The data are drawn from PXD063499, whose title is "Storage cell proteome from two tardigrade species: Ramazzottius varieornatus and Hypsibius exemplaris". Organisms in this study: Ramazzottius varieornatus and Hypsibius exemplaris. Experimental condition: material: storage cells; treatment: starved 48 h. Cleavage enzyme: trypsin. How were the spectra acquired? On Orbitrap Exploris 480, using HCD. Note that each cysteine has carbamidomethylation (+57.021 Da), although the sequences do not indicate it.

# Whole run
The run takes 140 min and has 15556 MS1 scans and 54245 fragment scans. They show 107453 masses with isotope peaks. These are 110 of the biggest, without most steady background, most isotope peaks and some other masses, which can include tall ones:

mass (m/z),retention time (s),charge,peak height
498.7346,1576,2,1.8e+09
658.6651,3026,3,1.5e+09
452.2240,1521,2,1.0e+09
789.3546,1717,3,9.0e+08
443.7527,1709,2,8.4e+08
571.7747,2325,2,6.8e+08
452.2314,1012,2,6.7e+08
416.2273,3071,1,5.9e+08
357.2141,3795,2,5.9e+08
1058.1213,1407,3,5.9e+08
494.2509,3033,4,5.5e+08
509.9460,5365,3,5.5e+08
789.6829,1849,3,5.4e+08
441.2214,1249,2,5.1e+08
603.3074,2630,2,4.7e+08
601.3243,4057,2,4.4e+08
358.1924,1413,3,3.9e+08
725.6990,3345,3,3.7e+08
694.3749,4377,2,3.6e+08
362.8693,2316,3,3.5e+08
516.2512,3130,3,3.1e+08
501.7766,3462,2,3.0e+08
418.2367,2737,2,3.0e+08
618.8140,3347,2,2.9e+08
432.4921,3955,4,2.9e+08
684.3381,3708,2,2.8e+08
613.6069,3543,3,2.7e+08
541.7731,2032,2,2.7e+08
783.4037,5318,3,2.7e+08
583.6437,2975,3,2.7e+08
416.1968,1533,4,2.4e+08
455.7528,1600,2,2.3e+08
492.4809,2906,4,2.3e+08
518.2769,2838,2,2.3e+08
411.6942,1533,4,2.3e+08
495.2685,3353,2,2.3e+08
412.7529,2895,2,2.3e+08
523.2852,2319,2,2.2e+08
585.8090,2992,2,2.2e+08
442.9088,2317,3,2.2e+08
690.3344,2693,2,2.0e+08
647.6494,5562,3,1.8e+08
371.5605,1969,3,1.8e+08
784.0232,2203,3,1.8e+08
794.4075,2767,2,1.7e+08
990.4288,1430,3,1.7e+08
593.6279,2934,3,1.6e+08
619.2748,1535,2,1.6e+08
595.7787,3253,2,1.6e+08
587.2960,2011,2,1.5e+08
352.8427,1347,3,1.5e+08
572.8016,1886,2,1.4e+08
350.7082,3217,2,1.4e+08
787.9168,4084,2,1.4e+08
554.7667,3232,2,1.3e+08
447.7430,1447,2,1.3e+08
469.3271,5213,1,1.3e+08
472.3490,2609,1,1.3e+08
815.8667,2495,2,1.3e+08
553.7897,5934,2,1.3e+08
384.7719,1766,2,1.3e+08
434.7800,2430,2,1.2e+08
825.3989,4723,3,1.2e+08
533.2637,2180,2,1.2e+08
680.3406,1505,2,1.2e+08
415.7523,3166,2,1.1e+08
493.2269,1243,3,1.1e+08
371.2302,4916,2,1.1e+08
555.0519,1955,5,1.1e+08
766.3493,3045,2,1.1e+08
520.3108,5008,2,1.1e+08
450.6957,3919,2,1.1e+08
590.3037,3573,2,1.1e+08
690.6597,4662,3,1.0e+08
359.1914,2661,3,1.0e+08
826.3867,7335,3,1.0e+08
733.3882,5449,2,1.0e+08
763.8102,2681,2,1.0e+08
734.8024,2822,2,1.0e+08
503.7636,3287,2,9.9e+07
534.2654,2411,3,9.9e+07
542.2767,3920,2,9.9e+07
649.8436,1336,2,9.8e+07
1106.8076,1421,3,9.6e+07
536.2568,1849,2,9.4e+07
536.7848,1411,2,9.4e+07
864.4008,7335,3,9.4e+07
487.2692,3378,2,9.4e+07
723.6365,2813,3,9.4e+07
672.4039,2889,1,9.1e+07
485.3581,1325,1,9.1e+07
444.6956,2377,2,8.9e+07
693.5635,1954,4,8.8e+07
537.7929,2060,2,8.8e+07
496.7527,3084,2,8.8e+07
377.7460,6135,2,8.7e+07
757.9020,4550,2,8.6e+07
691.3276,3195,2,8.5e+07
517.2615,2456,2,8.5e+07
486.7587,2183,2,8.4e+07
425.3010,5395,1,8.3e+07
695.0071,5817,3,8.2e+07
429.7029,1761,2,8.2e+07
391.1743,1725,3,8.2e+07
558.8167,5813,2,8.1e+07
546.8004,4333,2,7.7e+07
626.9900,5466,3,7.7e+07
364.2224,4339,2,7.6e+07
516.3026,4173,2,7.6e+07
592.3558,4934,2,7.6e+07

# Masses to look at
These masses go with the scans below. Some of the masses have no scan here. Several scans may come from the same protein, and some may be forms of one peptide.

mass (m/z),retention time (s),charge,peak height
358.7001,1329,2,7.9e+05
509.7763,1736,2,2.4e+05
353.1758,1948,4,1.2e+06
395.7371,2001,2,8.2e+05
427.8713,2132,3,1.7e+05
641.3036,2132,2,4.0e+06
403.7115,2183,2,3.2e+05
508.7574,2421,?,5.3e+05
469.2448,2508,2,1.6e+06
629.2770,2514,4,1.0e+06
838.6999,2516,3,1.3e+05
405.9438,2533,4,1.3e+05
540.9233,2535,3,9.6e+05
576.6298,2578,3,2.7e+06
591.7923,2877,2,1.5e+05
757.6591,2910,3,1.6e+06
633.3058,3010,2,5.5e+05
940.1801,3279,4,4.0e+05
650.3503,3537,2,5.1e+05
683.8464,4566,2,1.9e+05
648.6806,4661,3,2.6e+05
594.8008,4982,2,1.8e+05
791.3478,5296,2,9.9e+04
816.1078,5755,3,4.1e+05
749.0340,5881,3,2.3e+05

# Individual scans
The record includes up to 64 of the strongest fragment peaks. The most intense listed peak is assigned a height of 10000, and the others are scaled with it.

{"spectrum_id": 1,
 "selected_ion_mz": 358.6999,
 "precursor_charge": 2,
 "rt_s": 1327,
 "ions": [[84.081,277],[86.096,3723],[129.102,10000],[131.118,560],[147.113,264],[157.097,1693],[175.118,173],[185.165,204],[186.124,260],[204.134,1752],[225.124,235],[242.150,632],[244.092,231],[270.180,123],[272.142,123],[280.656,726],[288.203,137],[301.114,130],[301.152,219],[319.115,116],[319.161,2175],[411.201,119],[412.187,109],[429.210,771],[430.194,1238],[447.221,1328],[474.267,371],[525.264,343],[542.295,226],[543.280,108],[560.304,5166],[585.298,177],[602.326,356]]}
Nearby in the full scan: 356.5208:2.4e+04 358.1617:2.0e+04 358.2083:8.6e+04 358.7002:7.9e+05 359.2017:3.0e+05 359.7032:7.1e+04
Best hit: GVLQDGK
Match confidence: 85%
Next best: other (15%)
Protein: 60S ribosomal protein L3 (RvY_19359-1, A0A1D1W959)
What each peak is: 147.11 [y1]; 204.13 [y2]; 319.16 [y3]; 447.22 [y4]; 560.30 [y5]; 280.66 [y5++]; 157.10 [b2]; 270.18 [b3]; 186.12 [y2-H2O]; 301.15 [y3-H2O]; 429.21 [y4-H2O]; 430.19 [y4-NH3]; 542.30 [y5-H2O]; 543.28 [y5-NH3]; 272.14 [y5-NH3++]; 129.10 [a2]; 242.15 [int LQ]; 244.09 [int QD]; 301.11 [int QDG]; 84.08 [immonium K-NH3]; 86.10 [immonium L/I]

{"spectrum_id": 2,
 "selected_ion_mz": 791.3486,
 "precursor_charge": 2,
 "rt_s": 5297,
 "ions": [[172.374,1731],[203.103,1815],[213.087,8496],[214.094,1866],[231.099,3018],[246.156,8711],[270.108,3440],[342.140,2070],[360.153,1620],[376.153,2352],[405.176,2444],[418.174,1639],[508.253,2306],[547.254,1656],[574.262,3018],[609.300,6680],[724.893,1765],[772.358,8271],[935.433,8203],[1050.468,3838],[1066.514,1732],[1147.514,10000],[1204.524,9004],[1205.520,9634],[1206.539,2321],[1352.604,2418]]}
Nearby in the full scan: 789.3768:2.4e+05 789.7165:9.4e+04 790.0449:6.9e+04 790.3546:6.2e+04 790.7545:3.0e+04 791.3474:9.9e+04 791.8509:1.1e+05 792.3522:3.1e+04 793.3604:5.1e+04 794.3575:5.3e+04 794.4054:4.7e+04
Best hit: ETFGPDYYTFDAR
Match confidence: 99%
Protein: Calcineurin-like phosphoesterase domain-containing protein (RvY_16400, A0A1D1VYB9)
What each peak is: 246.16 [y2]; 508.25 [y4]; 609.30 [y5]; 772.36 [y6]; 935.43 [y7]; 1050.47 [y8]; 1147.51 [y9]; 574.26 [y9++]; 1204.52 [y10]; 231.10 [b2]; 213.09 [b2-H2O]; 360.15 [b3-H2O]; 203.10 [a2]; 270.11 [int GPD]; 376.15 [int PDY]; 1205.52 [y10 iso1]

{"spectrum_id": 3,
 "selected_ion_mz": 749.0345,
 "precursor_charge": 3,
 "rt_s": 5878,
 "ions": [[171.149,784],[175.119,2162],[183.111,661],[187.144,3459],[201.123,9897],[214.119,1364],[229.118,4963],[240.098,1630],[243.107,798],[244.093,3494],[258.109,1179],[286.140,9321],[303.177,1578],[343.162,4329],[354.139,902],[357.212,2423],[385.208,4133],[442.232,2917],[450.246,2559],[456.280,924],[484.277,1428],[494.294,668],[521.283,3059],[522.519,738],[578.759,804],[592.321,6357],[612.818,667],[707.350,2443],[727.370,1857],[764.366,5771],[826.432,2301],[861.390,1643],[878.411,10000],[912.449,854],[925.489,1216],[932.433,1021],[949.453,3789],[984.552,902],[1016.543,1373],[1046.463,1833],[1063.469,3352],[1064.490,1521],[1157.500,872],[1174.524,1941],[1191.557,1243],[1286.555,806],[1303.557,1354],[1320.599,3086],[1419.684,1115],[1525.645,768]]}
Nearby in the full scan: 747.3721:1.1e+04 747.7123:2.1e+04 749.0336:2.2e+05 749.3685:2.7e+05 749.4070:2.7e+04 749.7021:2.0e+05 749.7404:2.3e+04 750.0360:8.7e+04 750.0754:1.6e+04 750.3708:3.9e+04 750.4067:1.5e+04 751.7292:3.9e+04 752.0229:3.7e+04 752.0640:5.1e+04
Best hit: DLGVVNEVVEQNANGDAAFQR
Match confidence: 99%
Protein: Enoyl-CoA hydratase (RvY_06817-1, A0A1D1V560)
What each peak is: 175.12 [y1]; 303.18 [y2]; 450.25 [y3]; 521.28 [y4]; 592.32 [y5]; 707.35 [y6]; 764.37 [y7]; 878.41 [y8]; 949.45 [y9]; 1191.56 [y11]; 1320.60 [y12]; 1419.68 [y13]; 229.12 [b2]; 286.14 [b3]; 385.21 [b4]; 484.28 [b5]; 727.37 [b7]; 826.43 [b8]; 925.49 [b9]; 861.39 [y8-NH3]; 932.43 [y9-NH3]; 1046.46 [y10-NH3]; 1174.52 [y11-NH3]; 1303.56 [y12-NH3]; 201.12 [a2]; 357.21 [a4]; 456.28 [a5]; 214.12 [int VN]; 240.10 [int EQ-H2O]; 243.11 [int QN]; 244.09 [int NE]; 258.11 [int EQ]; 343.16 [int VNE]; 442.23 [int VVNE]

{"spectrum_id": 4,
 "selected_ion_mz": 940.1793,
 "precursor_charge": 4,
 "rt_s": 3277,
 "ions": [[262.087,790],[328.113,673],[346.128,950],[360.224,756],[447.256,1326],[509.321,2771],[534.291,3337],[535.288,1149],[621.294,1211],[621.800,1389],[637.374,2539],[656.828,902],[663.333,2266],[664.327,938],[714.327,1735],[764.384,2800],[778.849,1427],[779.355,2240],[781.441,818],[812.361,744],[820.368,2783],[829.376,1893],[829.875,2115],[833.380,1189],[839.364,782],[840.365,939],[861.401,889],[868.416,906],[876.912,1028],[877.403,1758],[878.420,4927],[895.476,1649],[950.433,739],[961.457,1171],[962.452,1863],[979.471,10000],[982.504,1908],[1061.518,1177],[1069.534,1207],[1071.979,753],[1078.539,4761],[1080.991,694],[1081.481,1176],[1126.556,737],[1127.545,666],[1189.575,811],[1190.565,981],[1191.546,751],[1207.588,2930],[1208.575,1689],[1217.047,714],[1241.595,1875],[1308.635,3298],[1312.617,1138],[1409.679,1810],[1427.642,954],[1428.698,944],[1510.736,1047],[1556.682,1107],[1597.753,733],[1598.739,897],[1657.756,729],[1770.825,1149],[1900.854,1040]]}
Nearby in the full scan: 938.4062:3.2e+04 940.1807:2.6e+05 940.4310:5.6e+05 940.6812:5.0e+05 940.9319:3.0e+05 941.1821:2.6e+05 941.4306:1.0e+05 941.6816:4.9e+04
Best hit: VRGPVQGSNSSGDADETIENM[+15.9949]STTTEVTNTESSNVK
Match confidence: 99%
Protein: Uncharacterized protein (RvY_16233-1, A0A1D1W5F2)
What each peak is: 360.22 [y3]; 447.26 [y4]; 534.29 [y5]; 663.33 [y6]; 764.38 [y7]; 878.42 [y8]; 979.47 [y9]; 1078.54 [y10]; 1207.59 [y11]; 1308.64 [y12]; 1409.68 [y13]; 1510.74 [y14]; 1597.75 [y15]; 509.32 [b5]; 637.37 [b6]; 781.44 [b8]; 895.48 [b9]; 982.50 [b10]; 1069.53 [b11]; 1126.56 [b12]; 1241.60 [b13]; 621.29 [b13++]; 1312.62 [b14]; 656.83 [b14++]; 1427.64 [b15]; 714.33 [b15++]; 1556.68 [b16]; 778.85 [b16++]; 1657.76 [b17]; 829.38 [b17++]; 1770.83 [b18]; 950.43 [b19++]; 1080.99 [b21++]; 861.40 [y8-NH3]; 961.46 [y9-H2O]; 962.45 [y9-NH3]; 1061.52 [y10-NH3]; 1189.58 [y11-H2O]; 1190.57 [y11-NH3]; 820.37 [b17-H2O++]; 876.91 [b18-H2O++]; 877.40 [b18-NH3++]; 1071.98 [b21-H2O++]; 1217.05 [b24-NH3++]; 262.09 [int NM[+15.9949]]; 621.80 [b13++ iso1]; 779.36 [b16++ iso1]; 829.88 [b17++ iso1]

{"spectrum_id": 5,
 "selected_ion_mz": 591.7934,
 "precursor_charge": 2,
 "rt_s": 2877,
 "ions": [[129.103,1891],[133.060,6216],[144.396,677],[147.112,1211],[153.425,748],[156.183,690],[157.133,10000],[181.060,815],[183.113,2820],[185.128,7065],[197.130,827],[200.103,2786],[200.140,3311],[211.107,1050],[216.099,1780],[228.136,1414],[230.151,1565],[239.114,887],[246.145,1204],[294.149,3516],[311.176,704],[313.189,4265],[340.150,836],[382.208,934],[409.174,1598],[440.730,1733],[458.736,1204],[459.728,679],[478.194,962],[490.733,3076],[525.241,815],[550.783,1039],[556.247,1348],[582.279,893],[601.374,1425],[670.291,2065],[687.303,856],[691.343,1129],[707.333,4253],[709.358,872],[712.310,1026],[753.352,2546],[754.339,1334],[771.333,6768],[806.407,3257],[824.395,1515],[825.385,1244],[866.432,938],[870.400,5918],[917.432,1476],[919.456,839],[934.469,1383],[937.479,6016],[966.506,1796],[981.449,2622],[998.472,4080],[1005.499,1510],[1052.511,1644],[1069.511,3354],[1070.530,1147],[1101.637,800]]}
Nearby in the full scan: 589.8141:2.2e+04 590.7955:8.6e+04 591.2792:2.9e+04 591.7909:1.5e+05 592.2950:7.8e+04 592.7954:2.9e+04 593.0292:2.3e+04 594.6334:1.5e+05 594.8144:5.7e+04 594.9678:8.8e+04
Best hit: IAQVTNFDM[+15.9949]K
Match confidence: 99%
Protein: procollagen-proline 4-dioxygenase (RvY_06660-1, A0A1D1V2Q8)
What each peak is: 147.11 [y1]; 294.15 [y2]; 409.17 [y3]; 556.25 [y4]; 670.29 [y5]; 771.33 [y6]; 870.40 [y7]; 998.47 [y8]; 1069.51 [y9]; 185.13 [b2]; 313.19 [b3]; 129.10 [y1-H2O]; 230.15 [y2-CH4SO]; 806.41 [y7-CH4SO]; 934.47 [y8-CH4SO]; 981.45 [y8-NH3]; 490.73 [y8-H2O++]; 1005.50 [y9-CH4SO]; 157.13 [a2]; 200.10 [int AQ]; 200.14 [int QV-CO]; 216.10 [int TN]; 228.14 [int QV]; 478.19 [int TNFD]

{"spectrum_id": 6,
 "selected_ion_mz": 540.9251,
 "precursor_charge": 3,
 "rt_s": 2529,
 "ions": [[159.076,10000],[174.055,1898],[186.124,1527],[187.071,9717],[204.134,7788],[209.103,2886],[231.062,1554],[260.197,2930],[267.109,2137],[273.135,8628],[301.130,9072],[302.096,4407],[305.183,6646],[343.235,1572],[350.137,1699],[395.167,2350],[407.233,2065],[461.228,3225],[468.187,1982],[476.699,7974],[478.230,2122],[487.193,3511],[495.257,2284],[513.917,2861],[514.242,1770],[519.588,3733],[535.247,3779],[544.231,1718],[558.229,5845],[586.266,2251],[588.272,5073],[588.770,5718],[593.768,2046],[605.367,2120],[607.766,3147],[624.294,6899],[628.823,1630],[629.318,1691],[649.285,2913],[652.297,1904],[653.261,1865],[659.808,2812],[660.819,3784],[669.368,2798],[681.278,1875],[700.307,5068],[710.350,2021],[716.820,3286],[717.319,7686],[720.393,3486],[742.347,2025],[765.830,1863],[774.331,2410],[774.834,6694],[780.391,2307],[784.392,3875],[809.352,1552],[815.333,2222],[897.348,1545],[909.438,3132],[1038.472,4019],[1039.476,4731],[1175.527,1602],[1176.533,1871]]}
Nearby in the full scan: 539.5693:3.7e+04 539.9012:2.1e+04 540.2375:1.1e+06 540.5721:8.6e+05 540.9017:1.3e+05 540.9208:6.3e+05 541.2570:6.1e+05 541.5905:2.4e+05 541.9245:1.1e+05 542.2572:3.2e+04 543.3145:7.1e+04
Best hit: HYGEVNHDYVM[+15.9949]LK
Match confidence: 90%
Protein: 60S ribosomal protein L3 (RvY_19359-1, A0A1D1W959)
What each peak is: 260.20 [y2]; 407.23 [y3]; 669.37 [y5]; 784.39 [y6]; 461.23 [y7++]; 660.82 [y11++]; 742.35 [y12++]; 301.13 [b2]; 487.19 [b4]; 586.27 [b5]; 700.31 [b6]; 476.70 [b8++]; 558.23 [b9++]; 607.77 [b10++]; 681.28 [b11++]; 343.24 [y3-CH4SO]; 605.37 [y5-CH4SO]; 720.39 [y6-CH4SO]; 652.30 [y11-NH3++]; 710.35 [y12-CH4SO++]; 468.19 [b8-NH3++]; 273.14 [a2]; 519.59 [prec-CH4SO+++]; 535.25 [prec-NH3+++]; 350.14 [int YGE]

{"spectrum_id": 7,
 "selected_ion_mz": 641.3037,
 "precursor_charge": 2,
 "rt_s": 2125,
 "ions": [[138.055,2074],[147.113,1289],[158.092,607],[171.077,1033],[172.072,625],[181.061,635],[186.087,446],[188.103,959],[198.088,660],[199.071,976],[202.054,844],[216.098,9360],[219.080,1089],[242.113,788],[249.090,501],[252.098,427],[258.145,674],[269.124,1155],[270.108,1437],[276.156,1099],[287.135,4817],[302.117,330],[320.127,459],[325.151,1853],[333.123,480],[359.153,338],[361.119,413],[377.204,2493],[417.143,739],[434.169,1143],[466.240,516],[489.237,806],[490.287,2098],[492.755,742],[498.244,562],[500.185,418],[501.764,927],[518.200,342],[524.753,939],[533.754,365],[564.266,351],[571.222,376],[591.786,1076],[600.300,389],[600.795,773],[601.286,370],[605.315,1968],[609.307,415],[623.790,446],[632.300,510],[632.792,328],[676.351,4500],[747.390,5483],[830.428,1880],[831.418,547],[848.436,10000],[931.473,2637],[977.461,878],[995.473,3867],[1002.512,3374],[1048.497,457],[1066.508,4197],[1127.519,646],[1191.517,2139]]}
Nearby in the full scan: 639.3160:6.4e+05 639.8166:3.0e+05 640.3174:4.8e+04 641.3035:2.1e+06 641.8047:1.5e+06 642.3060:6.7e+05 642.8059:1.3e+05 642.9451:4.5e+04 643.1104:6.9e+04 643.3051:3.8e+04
Best hit: TNAM[+15.9949]TAADLTEK
Match confidence: 99%
Protein: 60S ribosomal protein L3 (RvY_19359-1, A0A1D1W959)
What each peak is: 147.11 [y1]; 276.16 [y2]; 377.20 [y3]; 490.29 [y4]; 605.32 [y5]; 676.35 [y6]; 747.39 [y7]; 848.44 [y8]; 995.47 [y9]; 498.24 [y9++]; 1066.51 [y10]; 533.75 [y10++]; 216.10 [b2]; 287.14 [b3]; 434.17 [b4]; 258.15 [y2-H2O]; 830.43 [y8-H2O]; 831.42 [y8-NH3]; 931.47 [y9-CH4SO]; 977.46 [y9-H2O]; 466.24 [y9-CH4SO++]; 489.24 [y9-H2O++]; 1002.51 [y10-CH4SO]; 1048.50 [y10-H2O]; 524.75 [y10-H2O++]; 198.09 [b2-H2O]; 199.07 [b2-NH3]; 269.12 [b3-H2O]; 270.11 [b3-NH3]; 417.14 [b4-NH3]; 188.10 [a2]; 609.31 [prec-CH4SO++]; 632.30 [prec-H2O++]; 632.79 [prec-NH3++]; 158.09 [int NA-CO]; 186.09 [int NA]; 219.08 [int AM[+15.9949]]; 249.09 [int M[+15.9949]T]; 302.12 [int AM[+15.9949]T-H2O]; 320.13 [int AM[+15.9949]T]; 333.12 [int NAM[+15.9949]]

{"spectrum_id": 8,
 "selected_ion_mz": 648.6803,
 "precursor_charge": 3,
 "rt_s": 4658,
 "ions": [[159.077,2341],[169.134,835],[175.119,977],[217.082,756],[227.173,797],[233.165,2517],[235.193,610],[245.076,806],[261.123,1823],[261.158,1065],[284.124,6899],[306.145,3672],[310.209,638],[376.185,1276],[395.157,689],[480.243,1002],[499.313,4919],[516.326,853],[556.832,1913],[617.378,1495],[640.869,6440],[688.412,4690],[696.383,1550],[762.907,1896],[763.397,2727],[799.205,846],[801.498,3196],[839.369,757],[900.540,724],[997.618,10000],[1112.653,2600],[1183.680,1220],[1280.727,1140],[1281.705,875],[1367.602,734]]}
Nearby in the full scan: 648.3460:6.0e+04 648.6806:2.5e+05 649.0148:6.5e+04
Best hit: SAFLDEPADPVIATVNKR isolated at M+1
Match confidence: 99%
Protein: procollagen-proline 4-dioxygenase (RvY_06660-1, A0A1D1V2Q8)
What each peak is: 175.12 [y1]; 516.33 [y4]; 617.38 [y5]; 688.41 [y6]; 801.50 [y7]; 997.62 [y9]; 499.31 [y9++]; 1112.65 [y10]; 556.83 [y10++]; 1183.68 [y11]; 1280.73 [y12]; 640.87 [y12++]; 762.91 [y14++]; 159.08 [b2]; 306.15 [b3]; 696.38 [y13-H2O++]; 217.08 [int DE-CO]; 233.17 [int FL-CO]; 245.08 [int DE]; 261.16 [int FL]; 284.12 [int PAD]; 376.19 [int FLD]

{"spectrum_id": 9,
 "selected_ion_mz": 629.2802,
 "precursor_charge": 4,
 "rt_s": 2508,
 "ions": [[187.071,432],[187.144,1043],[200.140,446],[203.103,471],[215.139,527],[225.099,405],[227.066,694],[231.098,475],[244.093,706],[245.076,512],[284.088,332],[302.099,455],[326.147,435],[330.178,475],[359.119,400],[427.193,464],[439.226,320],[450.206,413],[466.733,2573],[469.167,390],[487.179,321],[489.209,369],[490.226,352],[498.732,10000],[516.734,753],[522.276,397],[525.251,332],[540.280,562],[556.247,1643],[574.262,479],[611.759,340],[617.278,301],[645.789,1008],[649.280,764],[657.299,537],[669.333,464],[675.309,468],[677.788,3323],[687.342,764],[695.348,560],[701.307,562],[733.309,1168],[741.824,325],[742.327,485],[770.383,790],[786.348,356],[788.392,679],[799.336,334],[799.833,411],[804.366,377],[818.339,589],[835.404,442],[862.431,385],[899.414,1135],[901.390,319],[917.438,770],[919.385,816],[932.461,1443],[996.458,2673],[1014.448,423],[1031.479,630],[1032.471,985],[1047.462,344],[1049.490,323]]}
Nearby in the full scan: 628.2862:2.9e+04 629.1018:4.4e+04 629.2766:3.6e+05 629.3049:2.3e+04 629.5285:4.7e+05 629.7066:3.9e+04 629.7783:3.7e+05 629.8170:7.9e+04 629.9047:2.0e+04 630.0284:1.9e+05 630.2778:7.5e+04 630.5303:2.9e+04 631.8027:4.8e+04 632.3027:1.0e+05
Best hit: ITSHTFTEDQGGEDPGM[+15.9949]NYRDK
Match confidence: 90%
Protein: Uncharacterized protein (RvY_16233-1, A0A1D1W5F2)
What each peak is: 695.35 [y5]; 899.41 [y7]; 450.21 [y7++]; 996.46 [y8]; 498.73 [y8++]; 556.25 [y9++]; 649.28 [y11++]; 677.79 [y12++]; 741.82 [y13++]; 799.34 [y14++]; 215.14 [b2]; 439.23 [b4]; 540.28 [b5]; 687.34 [b6]; 788.39 [b7]; 917.44 [b8]; 1032.47 [b9]; 516.73 [b9++]; 835.40 [y7-CH4SO]; 932.46 [y8-CH4SO]; 466.73 [y8-CH4SO++]; 490.23 [y8-NH3++]; 611.76 [y10-H2O++]; 617.28 [y11-CH4SO++]; 645.79 [y12-CH4SO++]; 733.31 [y13-NH3++]; 522.28 [b5-H2O]; 669.33 [b6-H2O]; 770.38 [b7-H2O]; 1014.45 [b9-H2O]; 799.83 [b15-NH3++]; 187.14 [a2]; 187.07 [int GE]; 203.10 [int TE-CO]; 225.10 [int SH]; 227.07 [int ED-H2O]; 231.10 [int TE]; 244.09 [int DQ]; 245.08 [int ED]; 284.09 [int GED-H2O]; 302.10 [int GED]; 326.15 [int TSH]; 359.12 [int GGED]; 427.19 [int TSHT]; 742.33 [y13++ iso1]

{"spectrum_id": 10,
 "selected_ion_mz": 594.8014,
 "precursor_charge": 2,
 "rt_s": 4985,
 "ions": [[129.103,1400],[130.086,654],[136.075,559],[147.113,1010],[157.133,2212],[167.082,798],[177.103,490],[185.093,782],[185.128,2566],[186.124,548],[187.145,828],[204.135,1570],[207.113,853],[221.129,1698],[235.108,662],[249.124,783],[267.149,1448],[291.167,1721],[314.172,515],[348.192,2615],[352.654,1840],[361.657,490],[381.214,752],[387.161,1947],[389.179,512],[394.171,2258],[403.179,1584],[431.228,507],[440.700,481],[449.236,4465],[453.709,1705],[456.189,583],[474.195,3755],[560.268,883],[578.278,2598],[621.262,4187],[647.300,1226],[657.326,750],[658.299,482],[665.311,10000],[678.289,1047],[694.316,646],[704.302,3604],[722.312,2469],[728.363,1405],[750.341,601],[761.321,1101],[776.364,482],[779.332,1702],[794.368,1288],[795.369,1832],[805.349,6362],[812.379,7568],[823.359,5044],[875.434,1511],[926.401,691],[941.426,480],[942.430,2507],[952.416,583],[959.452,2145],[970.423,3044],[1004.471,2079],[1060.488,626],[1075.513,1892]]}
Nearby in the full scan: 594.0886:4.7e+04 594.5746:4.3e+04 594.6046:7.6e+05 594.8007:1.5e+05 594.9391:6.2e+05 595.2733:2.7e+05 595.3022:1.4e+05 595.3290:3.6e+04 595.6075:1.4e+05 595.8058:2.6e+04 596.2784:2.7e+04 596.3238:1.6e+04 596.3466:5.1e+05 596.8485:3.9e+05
Best hit: IAEFAFEYAK
Match confidence: 90%
Protein: Isocitrate dehydrogenase [NAD] subunit, mitochondrial (RvY_17432-1, A0A1D1W2Y0)
What each peak is: 147.11 [y1]; 381.21 [y3]; 657.33 [y5]; 728.36 [y6]; 875.43 [y7]; 1004.47 [y8]; 1075.51 [y9]; 185.13 [b2]; 314.17 [b3]; 129.10 [y1-H2O]; 130.09 [y1-NH3]; 157.13 [a2]; 136.08 [immonium Y]
Looks chimeric with: RDDSFTTFFSETGSGK/3 at m/z 594.61, with 204.14 [y2]; 291.17 [y3]; 387.16 [b3]; 449.24 [y5]; 474.20 [b4]; 578.28 [y6]; 621.26 [b5]; 665.31 [y7]; 722.31 [b6]; 812.38 [y8]; 823.36 [b7]; 959.45 [y9]; 970.42 [b8]

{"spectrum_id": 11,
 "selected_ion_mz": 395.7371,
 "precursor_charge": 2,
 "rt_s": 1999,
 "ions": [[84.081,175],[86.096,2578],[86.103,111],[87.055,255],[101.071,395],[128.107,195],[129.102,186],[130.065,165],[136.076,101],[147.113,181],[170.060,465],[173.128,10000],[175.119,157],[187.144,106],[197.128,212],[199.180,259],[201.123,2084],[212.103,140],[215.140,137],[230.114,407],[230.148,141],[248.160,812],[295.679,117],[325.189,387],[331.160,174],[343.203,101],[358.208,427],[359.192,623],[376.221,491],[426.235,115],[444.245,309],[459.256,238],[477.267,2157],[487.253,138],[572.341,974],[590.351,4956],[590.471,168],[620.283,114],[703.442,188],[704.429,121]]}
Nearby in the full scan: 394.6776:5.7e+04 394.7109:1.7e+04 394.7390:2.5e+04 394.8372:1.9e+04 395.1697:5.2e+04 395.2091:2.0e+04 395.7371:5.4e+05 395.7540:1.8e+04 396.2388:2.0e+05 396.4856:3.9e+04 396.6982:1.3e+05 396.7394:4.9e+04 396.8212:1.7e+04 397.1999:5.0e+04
Best hit: SLLTQTK
Match confidence: 99%
Protein: 60S ribosomal protein L3 (RvY_19359-1, A0A1D1W959)
What each peak is: 147.11 [y1]; 248.16 [y2]; 376.22 [y3]; 477.27 [y4]; 590.35 [y5]; 295.68 [y5++]; 703.44 [y6]; 201.12 [b2]; 129.10 [y1-H2O]; 230.15 [y2-H2O]; 358.21 [y3-H2O]; 359.19 [y3-NH3]; 459.26 [y4-H2O]; 572.34 [y5-H2O]; 173.13 [a2]; 187.14 [int LT-CO]; 197.13 [int LT-H2O]; 212.10 [int TQ-H2O]; 215.14 [int LT]; 230.11 [int TQ]; 331.16 [int TQT]; 444.25 [int LTQT]; 84.08 [immonium K-NH3]; 86.10 [immonium L/I]; 101.07 [immonium Q]

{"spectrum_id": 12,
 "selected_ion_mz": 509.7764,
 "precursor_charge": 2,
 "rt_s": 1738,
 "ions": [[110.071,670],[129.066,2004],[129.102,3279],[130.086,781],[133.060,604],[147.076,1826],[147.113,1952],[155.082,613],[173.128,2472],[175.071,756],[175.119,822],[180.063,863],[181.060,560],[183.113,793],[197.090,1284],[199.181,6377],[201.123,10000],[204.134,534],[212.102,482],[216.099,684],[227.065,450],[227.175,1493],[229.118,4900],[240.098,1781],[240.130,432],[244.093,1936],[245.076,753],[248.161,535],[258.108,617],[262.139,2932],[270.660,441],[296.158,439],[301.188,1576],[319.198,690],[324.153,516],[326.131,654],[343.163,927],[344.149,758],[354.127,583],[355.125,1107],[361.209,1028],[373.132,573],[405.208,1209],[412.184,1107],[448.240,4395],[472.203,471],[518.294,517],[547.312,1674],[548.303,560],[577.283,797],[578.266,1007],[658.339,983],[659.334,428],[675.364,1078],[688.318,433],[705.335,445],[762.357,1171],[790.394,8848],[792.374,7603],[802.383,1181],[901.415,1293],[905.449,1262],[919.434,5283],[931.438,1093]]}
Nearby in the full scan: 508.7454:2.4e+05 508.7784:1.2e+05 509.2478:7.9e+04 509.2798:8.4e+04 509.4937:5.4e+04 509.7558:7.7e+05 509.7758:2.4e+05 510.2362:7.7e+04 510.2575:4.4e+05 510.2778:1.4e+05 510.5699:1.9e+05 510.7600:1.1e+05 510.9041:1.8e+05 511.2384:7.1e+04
Best hit: LLSQEEATK
Match confidence: 99%
Protein: NAD(P)H-hydrate epimerase (RvY_13220-1, A0A1D1VUN2)
What each peak is: 147.11 [y1]; 248.16 [y2]; 319.20 [y3]; 448.24 [y4]; 577.28 [y5]; 705.34 [y6]; 792.37 [y7]; 905.45 [y8]; 227.18 [b2]; 129.10 [y1-H2O]; 130.09 [y1-NH3]; 301.19 [y3-H2O]; 688.32 [y6-NH3]; 199.18 [a2]
Looks chimeric with: VEDQVSVDK/2 at m/z 509.76, with 229.12 [b2]; 262.14 [y2]; 361.21 [y3]; 472.20 [b4]; 547.31 [y5]; 675.36 [y6]; 790.39 [y7]; 919.43 [y8]

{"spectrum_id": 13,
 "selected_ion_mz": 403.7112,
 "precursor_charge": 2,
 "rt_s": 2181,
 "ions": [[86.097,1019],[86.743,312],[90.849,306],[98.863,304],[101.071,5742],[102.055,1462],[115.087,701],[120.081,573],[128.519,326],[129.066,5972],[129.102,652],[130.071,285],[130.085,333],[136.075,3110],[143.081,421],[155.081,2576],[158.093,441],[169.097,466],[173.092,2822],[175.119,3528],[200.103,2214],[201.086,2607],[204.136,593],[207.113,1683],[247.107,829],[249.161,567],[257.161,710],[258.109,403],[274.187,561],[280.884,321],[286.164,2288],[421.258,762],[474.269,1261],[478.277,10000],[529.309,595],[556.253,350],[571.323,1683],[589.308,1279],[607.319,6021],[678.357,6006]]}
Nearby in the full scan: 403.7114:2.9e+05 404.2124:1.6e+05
Best hit: GAAEGFVR
Match confidence: 80%
Next best: AGAEGFVR (20%)
Protein: procollagen-proline 4-dioxygenase (RvY_06660-1, A0A1D1V2Q8), if the peptide is right
What each peak is, taking the likeliest candidate: 175.12 [y1]; 274.19 [y2]; 421.26 [y3]; 478.28 [y4]; 607.32 [y5]; 678.36 [y6]; 129.07 [b2]; 200.10 [b3]; 158.09 [y1-NH3]; 257.16 [y2-NH3]; 589.31 [y5-H2O]; 101.07 [a2]; 115.09 [int AA-CO]; 143.08 [int AA]; 173.09 [int AE-CO]; 201.09 [int AE]; 258.11 [int AEG]; 102.06 [immonium E]; 120.08 [immonium F]; 130.07 [b2 iso1]

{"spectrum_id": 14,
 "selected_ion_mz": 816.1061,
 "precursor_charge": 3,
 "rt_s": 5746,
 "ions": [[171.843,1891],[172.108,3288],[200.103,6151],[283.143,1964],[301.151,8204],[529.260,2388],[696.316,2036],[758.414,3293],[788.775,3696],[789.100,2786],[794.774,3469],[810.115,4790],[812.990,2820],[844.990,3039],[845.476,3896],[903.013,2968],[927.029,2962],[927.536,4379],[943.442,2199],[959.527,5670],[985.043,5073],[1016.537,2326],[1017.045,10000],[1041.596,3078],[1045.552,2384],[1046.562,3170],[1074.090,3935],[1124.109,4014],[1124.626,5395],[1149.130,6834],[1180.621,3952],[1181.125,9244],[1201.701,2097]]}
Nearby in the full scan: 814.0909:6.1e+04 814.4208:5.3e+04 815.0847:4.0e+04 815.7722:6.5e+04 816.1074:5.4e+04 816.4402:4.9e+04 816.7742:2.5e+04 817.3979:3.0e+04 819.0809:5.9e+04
Best hit: unknown

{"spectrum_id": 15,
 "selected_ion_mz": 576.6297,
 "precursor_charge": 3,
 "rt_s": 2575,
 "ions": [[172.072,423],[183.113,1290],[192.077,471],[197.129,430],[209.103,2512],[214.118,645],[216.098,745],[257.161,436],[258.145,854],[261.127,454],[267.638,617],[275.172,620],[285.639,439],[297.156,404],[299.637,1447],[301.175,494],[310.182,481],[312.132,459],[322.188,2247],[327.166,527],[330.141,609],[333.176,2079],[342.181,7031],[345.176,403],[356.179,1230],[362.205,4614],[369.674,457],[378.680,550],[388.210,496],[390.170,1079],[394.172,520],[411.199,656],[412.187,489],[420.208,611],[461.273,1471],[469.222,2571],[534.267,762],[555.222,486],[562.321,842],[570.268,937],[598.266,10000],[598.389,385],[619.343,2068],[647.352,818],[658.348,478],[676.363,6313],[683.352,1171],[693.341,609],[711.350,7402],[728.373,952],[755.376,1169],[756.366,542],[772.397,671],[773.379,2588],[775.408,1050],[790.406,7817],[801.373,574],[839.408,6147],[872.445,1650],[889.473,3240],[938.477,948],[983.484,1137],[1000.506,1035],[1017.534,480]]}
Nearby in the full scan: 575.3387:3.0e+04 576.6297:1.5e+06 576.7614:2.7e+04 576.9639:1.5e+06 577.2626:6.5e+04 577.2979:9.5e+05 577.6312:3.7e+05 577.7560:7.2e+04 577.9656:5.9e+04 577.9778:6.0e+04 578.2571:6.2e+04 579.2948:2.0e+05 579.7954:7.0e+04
Best hit: AHIM[+15.9949]EIQVNGGTVSQK
Match confidence: 99%
Protein: 60S ribosomal protein L3 (RvY_19359-1, A0A1D1W959)
What each peak is: 275.17 [y2]; 362.21 [y3]; 461.27 [y4]; 562.32 [y5]; 619.34 [y6]; 676.36 [y7]; 790.41 [y8]; 889.47 [y9]; 1017.53 [y10]; 209.10 [b2]; 322.19 [b3]; 469.22 [b4]; 598.27 [b5]; 299.64 [b5++]; 711.35 [b6]; 356.18 [b6++]; 839.41 [b7]; 420.21 [b7++]; 938.48 [b8]; 257.16 [y2-H2O]; 258.15 [y2-NH3]; 345.18 [y3-NH3]; 658.35 [y7-H2O]; 772.40 [y8-H2O]; 773.38 [y8-NH3]; 872.45 [y9-NH3]; 1000.51 [y10-NH3]; 534.27 [b5-CH4SO]; 647.35 [b6-CH4SO]; 693.34 [b6-H2O]; 775.41 [b7-CH4SO]; 411.20 [b7-H2O++]; 570.27 [a5]; 683.35 [a6]; 172.07 [int NG]; 214.12 [int VN]; 216.10 [int SQ]; 261.13 [int IM[+15.9949]]; 330.14 [int NGGT]; 390.17 [int IM[+15.9949]E]

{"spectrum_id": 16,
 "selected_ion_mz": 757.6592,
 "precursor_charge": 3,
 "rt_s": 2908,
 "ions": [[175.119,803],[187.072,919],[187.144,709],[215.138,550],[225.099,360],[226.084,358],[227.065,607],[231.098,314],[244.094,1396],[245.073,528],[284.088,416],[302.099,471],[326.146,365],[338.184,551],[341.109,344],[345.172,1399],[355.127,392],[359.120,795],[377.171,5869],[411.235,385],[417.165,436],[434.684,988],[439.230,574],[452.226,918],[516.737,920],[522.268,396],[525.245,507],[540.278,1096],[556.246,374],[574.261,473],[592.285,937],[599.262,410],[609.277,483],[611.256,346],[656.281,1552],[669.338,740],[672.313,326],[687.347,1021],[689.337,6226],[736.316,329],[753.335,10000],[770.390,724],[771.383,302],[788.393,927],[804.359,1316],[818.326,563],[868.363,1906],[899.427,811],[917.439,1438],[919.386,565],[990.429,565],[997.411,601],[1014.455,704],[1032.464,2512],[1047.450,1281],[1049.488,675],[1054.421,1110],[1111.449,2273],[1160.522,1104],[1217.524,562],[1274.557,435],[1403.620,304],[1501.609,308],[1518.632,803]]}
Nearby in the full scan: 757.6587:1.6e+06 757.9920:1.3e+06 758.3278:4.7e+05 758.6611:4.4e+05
Relative to scan 9, the neutral mass is about 243.14 Da lighter. Shared peaks include scan 9's b2, b4, b5, b6, b7, b8, b9 and b9++. Shifted by that mass, divided by the ion's charge: that scan's y7 to 656.28 (y5 here), y8 to 753.34 (y6 here), y8++ to 377.17 (y6++ here), y9++ to 434.68 (y7++ here).
Best hit: ITSHTFTEDQGGEDPGM[+15.9949]NYR
Match confidence: 99%
Protein: Uncharacterized protein (RvY_16233-1, A0A1D1W5F2)
What each peak is: 175.12 [y1]; 338.18 [y2]; 452.23 [y3]; 599.26 [y4]; 656.28 [y5]; 753.34 [y6]; 377.17 [y6++]; 868.36 [y7]; 434.68 [y7++]; 997.41 [y8]; 1054.42 [y9]; 1111.45 [y10]; 215.14 [b2]; 439.23 [b4]; 540.28 [b5]; 687.35 [b6]; 788.39 [b7]; 917.44 [b8]; 1032.46 [b9]; 516.74 [b9++]; 1160.52 [b10]; 609.28 [b11++]; 1274.56 [b12]; 1403.62 [b13]; 1518.63 [b14]; 592.29 [y5-CH4SO]; 689.34 [y6-CH4SO]; 736.32 [y6-NH3]; 345.17 [y6-CH4SO++]; 804.36 [y7-CH4SO]; 990.43 [y9-CH4SO]; 1047.45 [y10-CH4SO]; 611.26 [y11-H2O++]; 522.27 [b5-H2O]; 669.34 [b6-H2O]; 770.39 [b7-H2O]; 899.43 [b8-H2O]; 1014.46 [b9-H2O]; 1501.61 [b14-NH3]; 187.14 [a2]; 411.24 [a4]; 187.07 [int GE]; 225.10 [int SH]; 231.10 [int TE]; 244.09 [int DQ]; 284.09 [int GED-H2O]; 302.10 [int GED]; 326.15 [int TSH]; 359.12 [int GGED]

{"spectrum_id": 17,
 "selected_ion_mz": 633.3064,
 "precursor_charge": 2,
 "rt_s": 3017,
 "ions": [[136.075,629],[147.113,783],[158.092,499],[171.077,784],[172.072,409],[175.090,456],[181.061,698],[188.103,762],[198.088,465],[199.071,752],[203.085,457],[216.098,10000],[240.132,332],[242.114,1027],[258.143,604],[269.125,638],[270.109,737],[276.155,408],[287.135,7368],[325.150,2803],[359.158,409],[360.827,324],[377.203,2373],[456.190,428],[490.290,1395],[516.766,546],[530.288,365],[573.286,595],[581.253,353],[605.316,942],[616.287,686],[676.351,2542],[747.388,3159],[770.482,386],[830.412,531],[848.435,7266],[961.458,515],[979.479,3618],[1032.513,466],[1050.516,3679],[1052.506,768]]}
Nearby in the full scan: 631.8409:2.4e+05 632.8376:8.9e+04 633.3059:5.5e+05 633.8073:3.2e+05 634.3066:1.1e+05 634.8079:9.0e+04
Against scan 7, this peptide measures about 15.99 Da lighter. Shared peaks include scan 7's y1, y2, y3, y4, y5, y6, y7 and y8. Moved by the same mass: scan 7's y9 to 979.48, y10 to 1050.52.
Best hit: TNAMTAADLTEK
Match confidence: 99%
Protein: 60S ribosomal protein L3 (RvY_19359-1, A0A1D1W959)
What each peak is: 147.11 [y1]; 276.16 [y2]; 377.20 [y3]; 490.29 [y4]; 605.32 [y5]; 676.35 [y6]; 747.39 [y7]; 848.44 [y8]; 979.48 [y9]; 1050.52 [y10]; 216.10 [b2]; 287.14 [b3]; 258.14 [y2-H2O]; 961.46 [y9-H2O]; 1032.51 [y10-H2O]; 198.09 [b2-H2O]; 199.07 [b2-NH3]; 269.13 [b3-H2O]; 270.11 [b3-NH3]; 188.10 [a2]; 175.09 [int AM-CO]; 203.09 [int AM]; 359.16 [int TAAD]

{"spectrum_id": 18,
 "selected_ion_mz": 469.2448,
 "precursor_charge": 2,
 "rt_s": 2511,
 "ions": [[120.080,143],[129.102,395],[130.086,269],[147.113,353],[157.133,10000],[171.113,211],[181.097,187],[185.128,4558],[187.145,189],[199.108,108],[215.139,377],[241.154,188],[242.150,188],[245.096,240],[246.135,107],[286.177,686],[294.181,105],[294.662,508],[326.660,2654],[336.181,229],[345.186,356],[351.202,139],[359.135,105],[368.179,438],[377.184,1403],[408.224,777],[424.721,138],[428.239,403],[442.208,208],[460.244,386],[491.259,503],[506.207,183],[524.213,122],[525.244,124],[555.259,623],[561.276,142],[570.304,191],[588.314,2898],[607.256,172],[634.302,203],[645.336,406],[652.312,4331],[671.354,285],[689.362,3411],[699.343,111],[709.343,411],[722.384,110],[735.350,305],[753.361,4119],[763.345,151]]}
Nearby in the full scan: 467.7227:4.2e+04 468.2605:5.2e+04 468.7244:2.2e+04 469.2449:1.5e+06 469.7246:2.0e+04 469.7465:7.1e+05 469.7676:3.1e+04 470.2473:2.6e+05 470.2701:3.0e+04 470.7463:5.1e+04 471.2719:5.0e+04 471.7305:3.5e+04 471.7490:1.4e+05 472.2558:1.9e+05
Best hit: AITPM[+15.9949]GGFK
Match confidence: 99%
Protein: 60S ribosomal protein L3 (RvY_19359-1, A0A1D1W959)
What each peak is: 147.11 [y1]; 294.18 [y2]; 351.20 [y3]; 408.22 [y4]; 555.26 [y5]; 652.31 [y6]; 326.66 [y6++]; 753.36 [y7]; 377.18 [y7++]; 185.13 [b2]; 286.18 [b3]; 129.10 [y1-H2O]; 130.09 [y1-NH3]; 491.26 [y5-CH4SO]; 588.31 [y6-CH4SO]; 294.66 [y6-CH4SO++]; 689.36 [y7-CH4SO]; 735.35 [y7-H2O]; 345.19 [y7-CH4SO++]; 368.18 [y7-H2O++]; 424.72 [y8-H2O++]; 157.13 [a2]; 460.24 [prec-H2O++]; 171.11 [int TP-CO]; 181.10 [int TP-H2O]; 187.15 [int IT-CO]; 199.11 [int TP]; 215.14 [int IT]; 245.10 [int PM[+15.9949]]; 506.21 [int PM[+15.9949]GGF]; 120.08 [immonium F]

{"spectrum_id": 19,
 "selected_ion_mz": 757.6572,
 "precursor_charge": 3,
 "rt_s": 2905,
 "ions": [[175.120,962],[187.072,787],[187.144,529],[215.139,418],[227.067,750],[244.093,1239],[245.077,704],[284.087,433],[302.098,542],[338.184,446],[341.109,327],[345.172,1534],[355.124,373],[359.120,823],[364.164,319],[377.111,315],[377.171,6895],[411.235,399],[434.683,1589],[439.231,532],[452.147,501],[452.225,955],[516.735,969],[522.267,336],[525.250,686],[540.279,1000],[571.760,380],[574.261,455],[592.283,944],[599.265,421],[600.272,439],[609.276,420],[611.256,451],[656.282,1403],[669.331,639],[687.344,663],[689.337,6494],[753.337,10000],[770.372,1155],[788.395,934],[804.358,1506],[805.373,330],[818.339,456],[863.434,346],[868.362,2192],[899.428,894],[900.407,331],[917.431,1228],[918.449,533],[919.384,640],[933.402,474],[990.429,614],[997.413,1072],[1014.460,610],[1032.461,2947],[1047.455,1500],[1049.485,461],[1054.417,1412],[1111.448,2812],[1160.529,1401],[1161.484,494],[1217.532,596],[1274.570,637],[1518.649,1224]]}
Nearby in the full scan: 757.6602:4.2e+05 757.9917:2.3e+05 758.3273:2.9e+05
Same precursor as scan 16 and at about the same time. Shared peaks include that scan's y5, y6, y6++, y7, y7++, y8, y9 and y10.
Best hit: ITSHTFTEDQGGEDPGM[+15.9949]NYR
Match confidence: 99%
Protein: Uncharacterized protein (RvY_16233-1, A0A1D1W5F2)
What each peak is: 175.12 [y1]; 338.18 [y2]; 452.23 [y3]; 599.27 [y4]; 656.28 [y5]; 753.34 [y6]; 377.17 [y6++]; 868.36 [y7]; 434.68 [y7++]; 997.41 [y8]; 1054.42 [y9]; 1111.45 [y10]; 215.14 [b2]; 439.23 [b4]; 540.28 [b5]; 687.34 [b6]; 788.40 [b7]; 917.43 [b8]; 1032.46 [b9]; 516.74 [b9++]; 1160.53 [b10]; 1217.53 [b11]; 609.28 [b11++]; 1274.57 [b12]; 1518.65 [b14]; 592.28 [y5-CH4SO]; 689.34 [y6-CH4SO]; 345.17 [y6-CH4SO++]; 804.36 [y7-CH4SO]; 933.40 [y8-CH4SO]; 990.43 [y9-CH4SO]; 1047.46 [y10-CH4SO]; 611.26 [y11-H2O++]; 522.27 [b5-H2O]; 669.33 [b6-H2O]; 770.37 [b7-H2O]; 899.43 [b8-H2O]; 1014.46 [b9-H2O]; 571.76 [b10-H2O++]; 600.27 [b11-H2O++]; 187.14 [a2]; 411.24 [a4]; 187.07 [int GE]; 227.07 [int ED-H2O]; 244.09 [int DQ]; 245.08 [int ED]; 284.09 [int GED-H2O]; 302.10 [int GED]; 359.12 [int GGED]

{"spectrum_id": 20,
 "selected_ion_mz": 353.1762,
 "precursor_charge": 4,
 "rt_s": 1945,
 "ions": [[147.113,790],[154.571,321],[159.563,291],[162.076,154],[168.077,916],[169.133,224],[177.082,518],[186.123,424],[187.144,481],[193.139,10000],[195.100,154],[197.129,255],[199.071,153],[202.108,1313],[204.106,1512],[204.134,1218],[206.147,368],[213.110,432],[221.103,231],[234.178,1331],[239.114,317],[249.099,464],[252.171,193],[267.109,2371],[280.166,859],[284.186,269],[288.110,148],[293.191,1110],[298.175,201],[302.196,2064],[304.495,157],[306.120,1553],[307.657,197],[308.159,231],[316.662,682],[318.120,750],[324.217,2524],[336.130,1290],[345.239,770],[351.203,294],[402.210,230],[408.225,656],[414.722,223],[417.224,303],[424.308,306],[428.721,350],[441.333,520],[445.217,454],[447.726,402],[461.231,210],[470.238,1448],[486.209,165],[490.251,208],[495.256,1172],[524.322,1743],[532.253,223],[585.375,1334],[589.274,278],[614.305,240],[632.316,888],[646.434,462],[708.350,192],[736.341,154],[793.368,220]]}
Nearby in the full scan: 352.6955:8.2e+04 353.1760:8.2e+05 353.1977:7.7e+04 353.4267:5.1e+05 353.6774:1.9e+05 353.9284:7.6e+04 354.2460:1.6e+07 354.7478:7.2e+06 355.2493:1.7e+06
Best hit: HESVET[-18.0106]IHSGFGK
Match confidence: 40%
Next best: HES[-18.0106]VETIHSGFGK (40%); HE[-18.0106]SVETIHSGFGK (10%); other (10%)
Protein: Uncharacterized protein (RvY_16233-1, A0A1D1W5F2)
What each peak is, taking the likeliest candidate: 147.11 [y1]; 204.13 [y2]; 351.20 [y3]; 408.23 [y4]; 495.26 [y5]; 632.32 [y6]; 316.66 [y6++]; 414.72 [y8++]; 267.11 [b2]; 186.12 [y2-H2O]; 614.31 [y6-H2O]; 307.66 [y6-H2O++]; 470.24 [y9-H2O++]; 249.10 [b2-H2O]; 336.13 [b3-H2O]; 239.11 [a2]

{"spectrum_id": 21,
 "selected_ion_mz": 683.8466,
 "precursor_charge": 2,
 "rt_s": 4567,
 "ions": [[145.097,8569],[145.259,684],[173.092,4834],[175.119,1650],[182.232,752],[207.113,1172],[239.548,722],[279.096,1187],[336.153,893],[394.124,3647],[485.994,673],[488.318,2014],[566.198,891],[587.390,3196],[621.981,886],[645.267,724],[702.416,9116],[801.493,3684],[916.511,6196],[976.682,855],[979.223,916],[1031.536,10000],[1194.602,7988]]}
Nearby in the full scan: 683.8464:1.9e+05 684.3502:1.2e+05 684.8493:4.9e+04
Best hit: TAYDDVDVVTIR
Match confidence: 99%
Protein: Isocitrate dehydrogenase [NAD] subunit, mitochondrial (RvY_17432-1, A0A1D1W2Y0)
What each peak is: 175.12 [y1]; 488.32 [y4]; 587.39 [y5]; 702.42 [y6]; 801.49 [y7]; 916.51 [y8]; 1031.54 [y9]; 1194.60 [y10]; 173.09 [b2]; 336.15 [b3]; 145.10 [a2]; 279.10 [int YD]; 394.12 [int YDD]

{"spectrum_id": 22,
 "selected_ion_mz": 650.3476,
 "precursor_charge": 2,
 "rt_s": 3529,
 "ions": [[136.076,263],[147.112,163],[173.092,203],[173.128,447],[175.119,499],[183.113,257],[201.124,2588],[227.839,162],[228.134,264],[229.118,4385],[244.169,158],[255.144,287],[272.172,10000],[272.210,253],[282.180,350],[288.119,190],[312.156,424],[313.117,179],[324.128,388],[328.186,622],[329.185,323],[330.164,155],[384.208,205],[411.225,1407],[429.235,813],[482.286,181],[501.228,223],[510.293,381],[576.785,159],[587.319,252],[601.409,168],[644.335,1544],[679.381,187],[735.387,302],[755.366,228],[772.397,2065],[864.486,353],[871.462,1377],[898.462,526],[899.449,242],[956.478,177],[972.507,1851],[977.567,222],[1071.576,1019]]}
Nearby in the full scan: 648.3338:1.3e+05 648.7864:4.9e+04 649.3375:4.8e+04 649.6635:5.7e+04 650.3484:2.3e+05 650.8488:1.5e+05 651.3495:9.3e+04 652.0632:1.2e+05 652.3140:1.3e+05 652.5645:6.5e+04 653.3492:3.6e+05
Best hit: VEVTVQGSIDPR
Match confidence: 99%
Protein: 6-pyruvoyl tetrahydrobiopterin synthase (RvY_07219, A0A1D1V6E9)
What each peak is: 175.12 [y1]; 272.17 [y2]; 587.32 [y5]; 644.34 [y6]; 772.40 [y7]; 871.46 [y8]; 972.51 [y9]; 1071.58 [y10]; 229.12 [b2]; 328.19 [b3]; 429.24 [b4]; 255.14 [y2-NH3]; 755.37 [y7-NH3]; 411.23 [b4-H2O]; 510.29 [b5-H2O]; 201.12 [a2]; 228.13 [int VQ]; 312.16 [int EVT-H2O]; 330.16 [int EVT]

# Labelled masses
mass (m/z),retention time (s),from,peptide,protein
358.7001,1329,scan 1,GVLQDGK,60S ribosomal protein L3 (A0A1D1W959)
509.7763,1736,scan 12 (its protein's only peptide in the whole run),LLSQEEATK,NAD(P)H-hydrate epimerase (A0A1D1VUN2) (rests on one peptide)
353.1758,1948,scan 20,HESVET[-18.0106]IHSGFGK (site uncertain),Uncharacterized protein (A0A1D1W5F2)
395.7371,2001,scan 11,SLLTQTK,60S ribosomal protein L3 (A0A1D1W959)
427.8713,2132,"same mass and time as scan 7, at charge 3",TNAM[+15.9949]TAADLTEK,60S ribosomal protein L3 (A0A1D1W959)
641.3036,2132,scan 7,TNAM[+15.9949]TAADLTEK,60S ribosomal protein L3 (A0A1D1W959)
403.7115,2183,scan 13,GAAEGFVR (uncertain),"procollagen-proline 4-dioxygenase (A0A1D1V2Q8), if the peptide is right"
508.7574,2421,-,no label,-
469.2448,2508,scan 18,AITPM[+15.9949]GGFK,60S ribosomal protein L3 (A0A1D1W959)
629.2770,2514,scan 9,ITSHTFTEDQGGEDPGM[+15.9949]NYRDK,Uncharacterized protein (A0A1D1W5F2)
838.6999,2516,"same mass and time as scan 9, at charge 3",ITSHTFTEDQGGEDPGM[+15.9949]NYRDK,Uncharacterized protein (A0A1D1W5F2)
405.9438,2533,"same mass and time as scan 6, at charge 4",HYGEVNHDYVM[+15.9949]LK,60S ribosomal protein L3 (A0A1D1W959)
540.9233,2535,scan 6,HYGEVNHDYVM[+15.9949]LK,60S ribosomal protein L3 (A0A1D1W959)
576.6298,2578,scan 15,AHIM[+15.9949]EIQVNGGTVSQK,60S ribosomal protein L3 (A0A1D1W959)
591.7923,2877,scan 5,IAQVTNFDM[+15.9949]K,procollagen-proline 4-dioxygenase (A0A1D1V2Q8)
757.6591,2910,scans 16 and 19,ITSHTFTEDQGGEDPGM[+15.9949]NYR,Uncharacterized protein (A0A1D1W5F2)
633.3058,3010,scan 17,TNAMTAADLTEK,60S ribosomal protein L3 (A0A1D1W959)
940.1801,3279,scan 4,VRGPVQGSNSSGDADETIENM[+15.9949]STTTEVTNTESSNVK,Uncharacterized protein (A0A1D1W5F2)
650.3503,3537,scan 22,VEVTVQGSIDPR,6-pyruvoyl tetrahydrobiopterin synthase (A0A1D1V6E9)
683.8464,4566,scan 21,TAYDDVDVVTIR,"Isocitrate dehydrogenase [NAD] subunit, mitochondrial (A0A1D1W2Y0)"
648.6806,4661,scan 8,SAFLDEPADPVIATVNKR isolated at M+1,procollagen-proline 4-dioxygenase (A0A1D1V2Q8)
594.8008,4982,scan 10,IAEFAFEYAK,"Isocitrate dehydrogenase [NAD] subunit, mitochondrial (A0A1D1W2Y0)"
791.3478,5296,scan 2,ETFGPDYYTFDAR,Calcineurin-like phosphoesterase domain-containing protein (A0A1D1VYB9)
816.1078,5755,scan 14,no label,-
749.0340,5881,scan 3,DLGVVNEVVEQNANGDAAFQR,Enoyl-CoA hydratase (A0A1D1V560)

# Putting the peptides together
- Scans 1, 6, 7, 11, 15, 17 and 18: 6 peptides of 60S ribosomal protein L3 (RvY_19359-1, A0A1D1W959). These scans cover residues 178-193, 290-296, 301-334 and 350-356 of its 389 residues.
- Scans 4, 9, 16, 19 and 20: 4 peptides of Uncharacterized protein (RvY_16233-1, A0A1D1W5F2). These scans cover residues 13-47 and 60-95 of its 101 residues.
- Scans 5 and 8: 2 peptides of procollagen-proline 4-dioxygenase (RvY_06660-1, A0A1D1V2Q8). These scans cover residues 381-408 of its 540 residues. Scan 13 may belong here too.
- Scans 10 and 21: 2 peptides of Isocitrate dehydrogenase [NAD] subunit, mitochondrial (RvY_17432-1, A0A1D1W2Y0). These scans cover residues 140-151 and 184-193 of its 375 residues.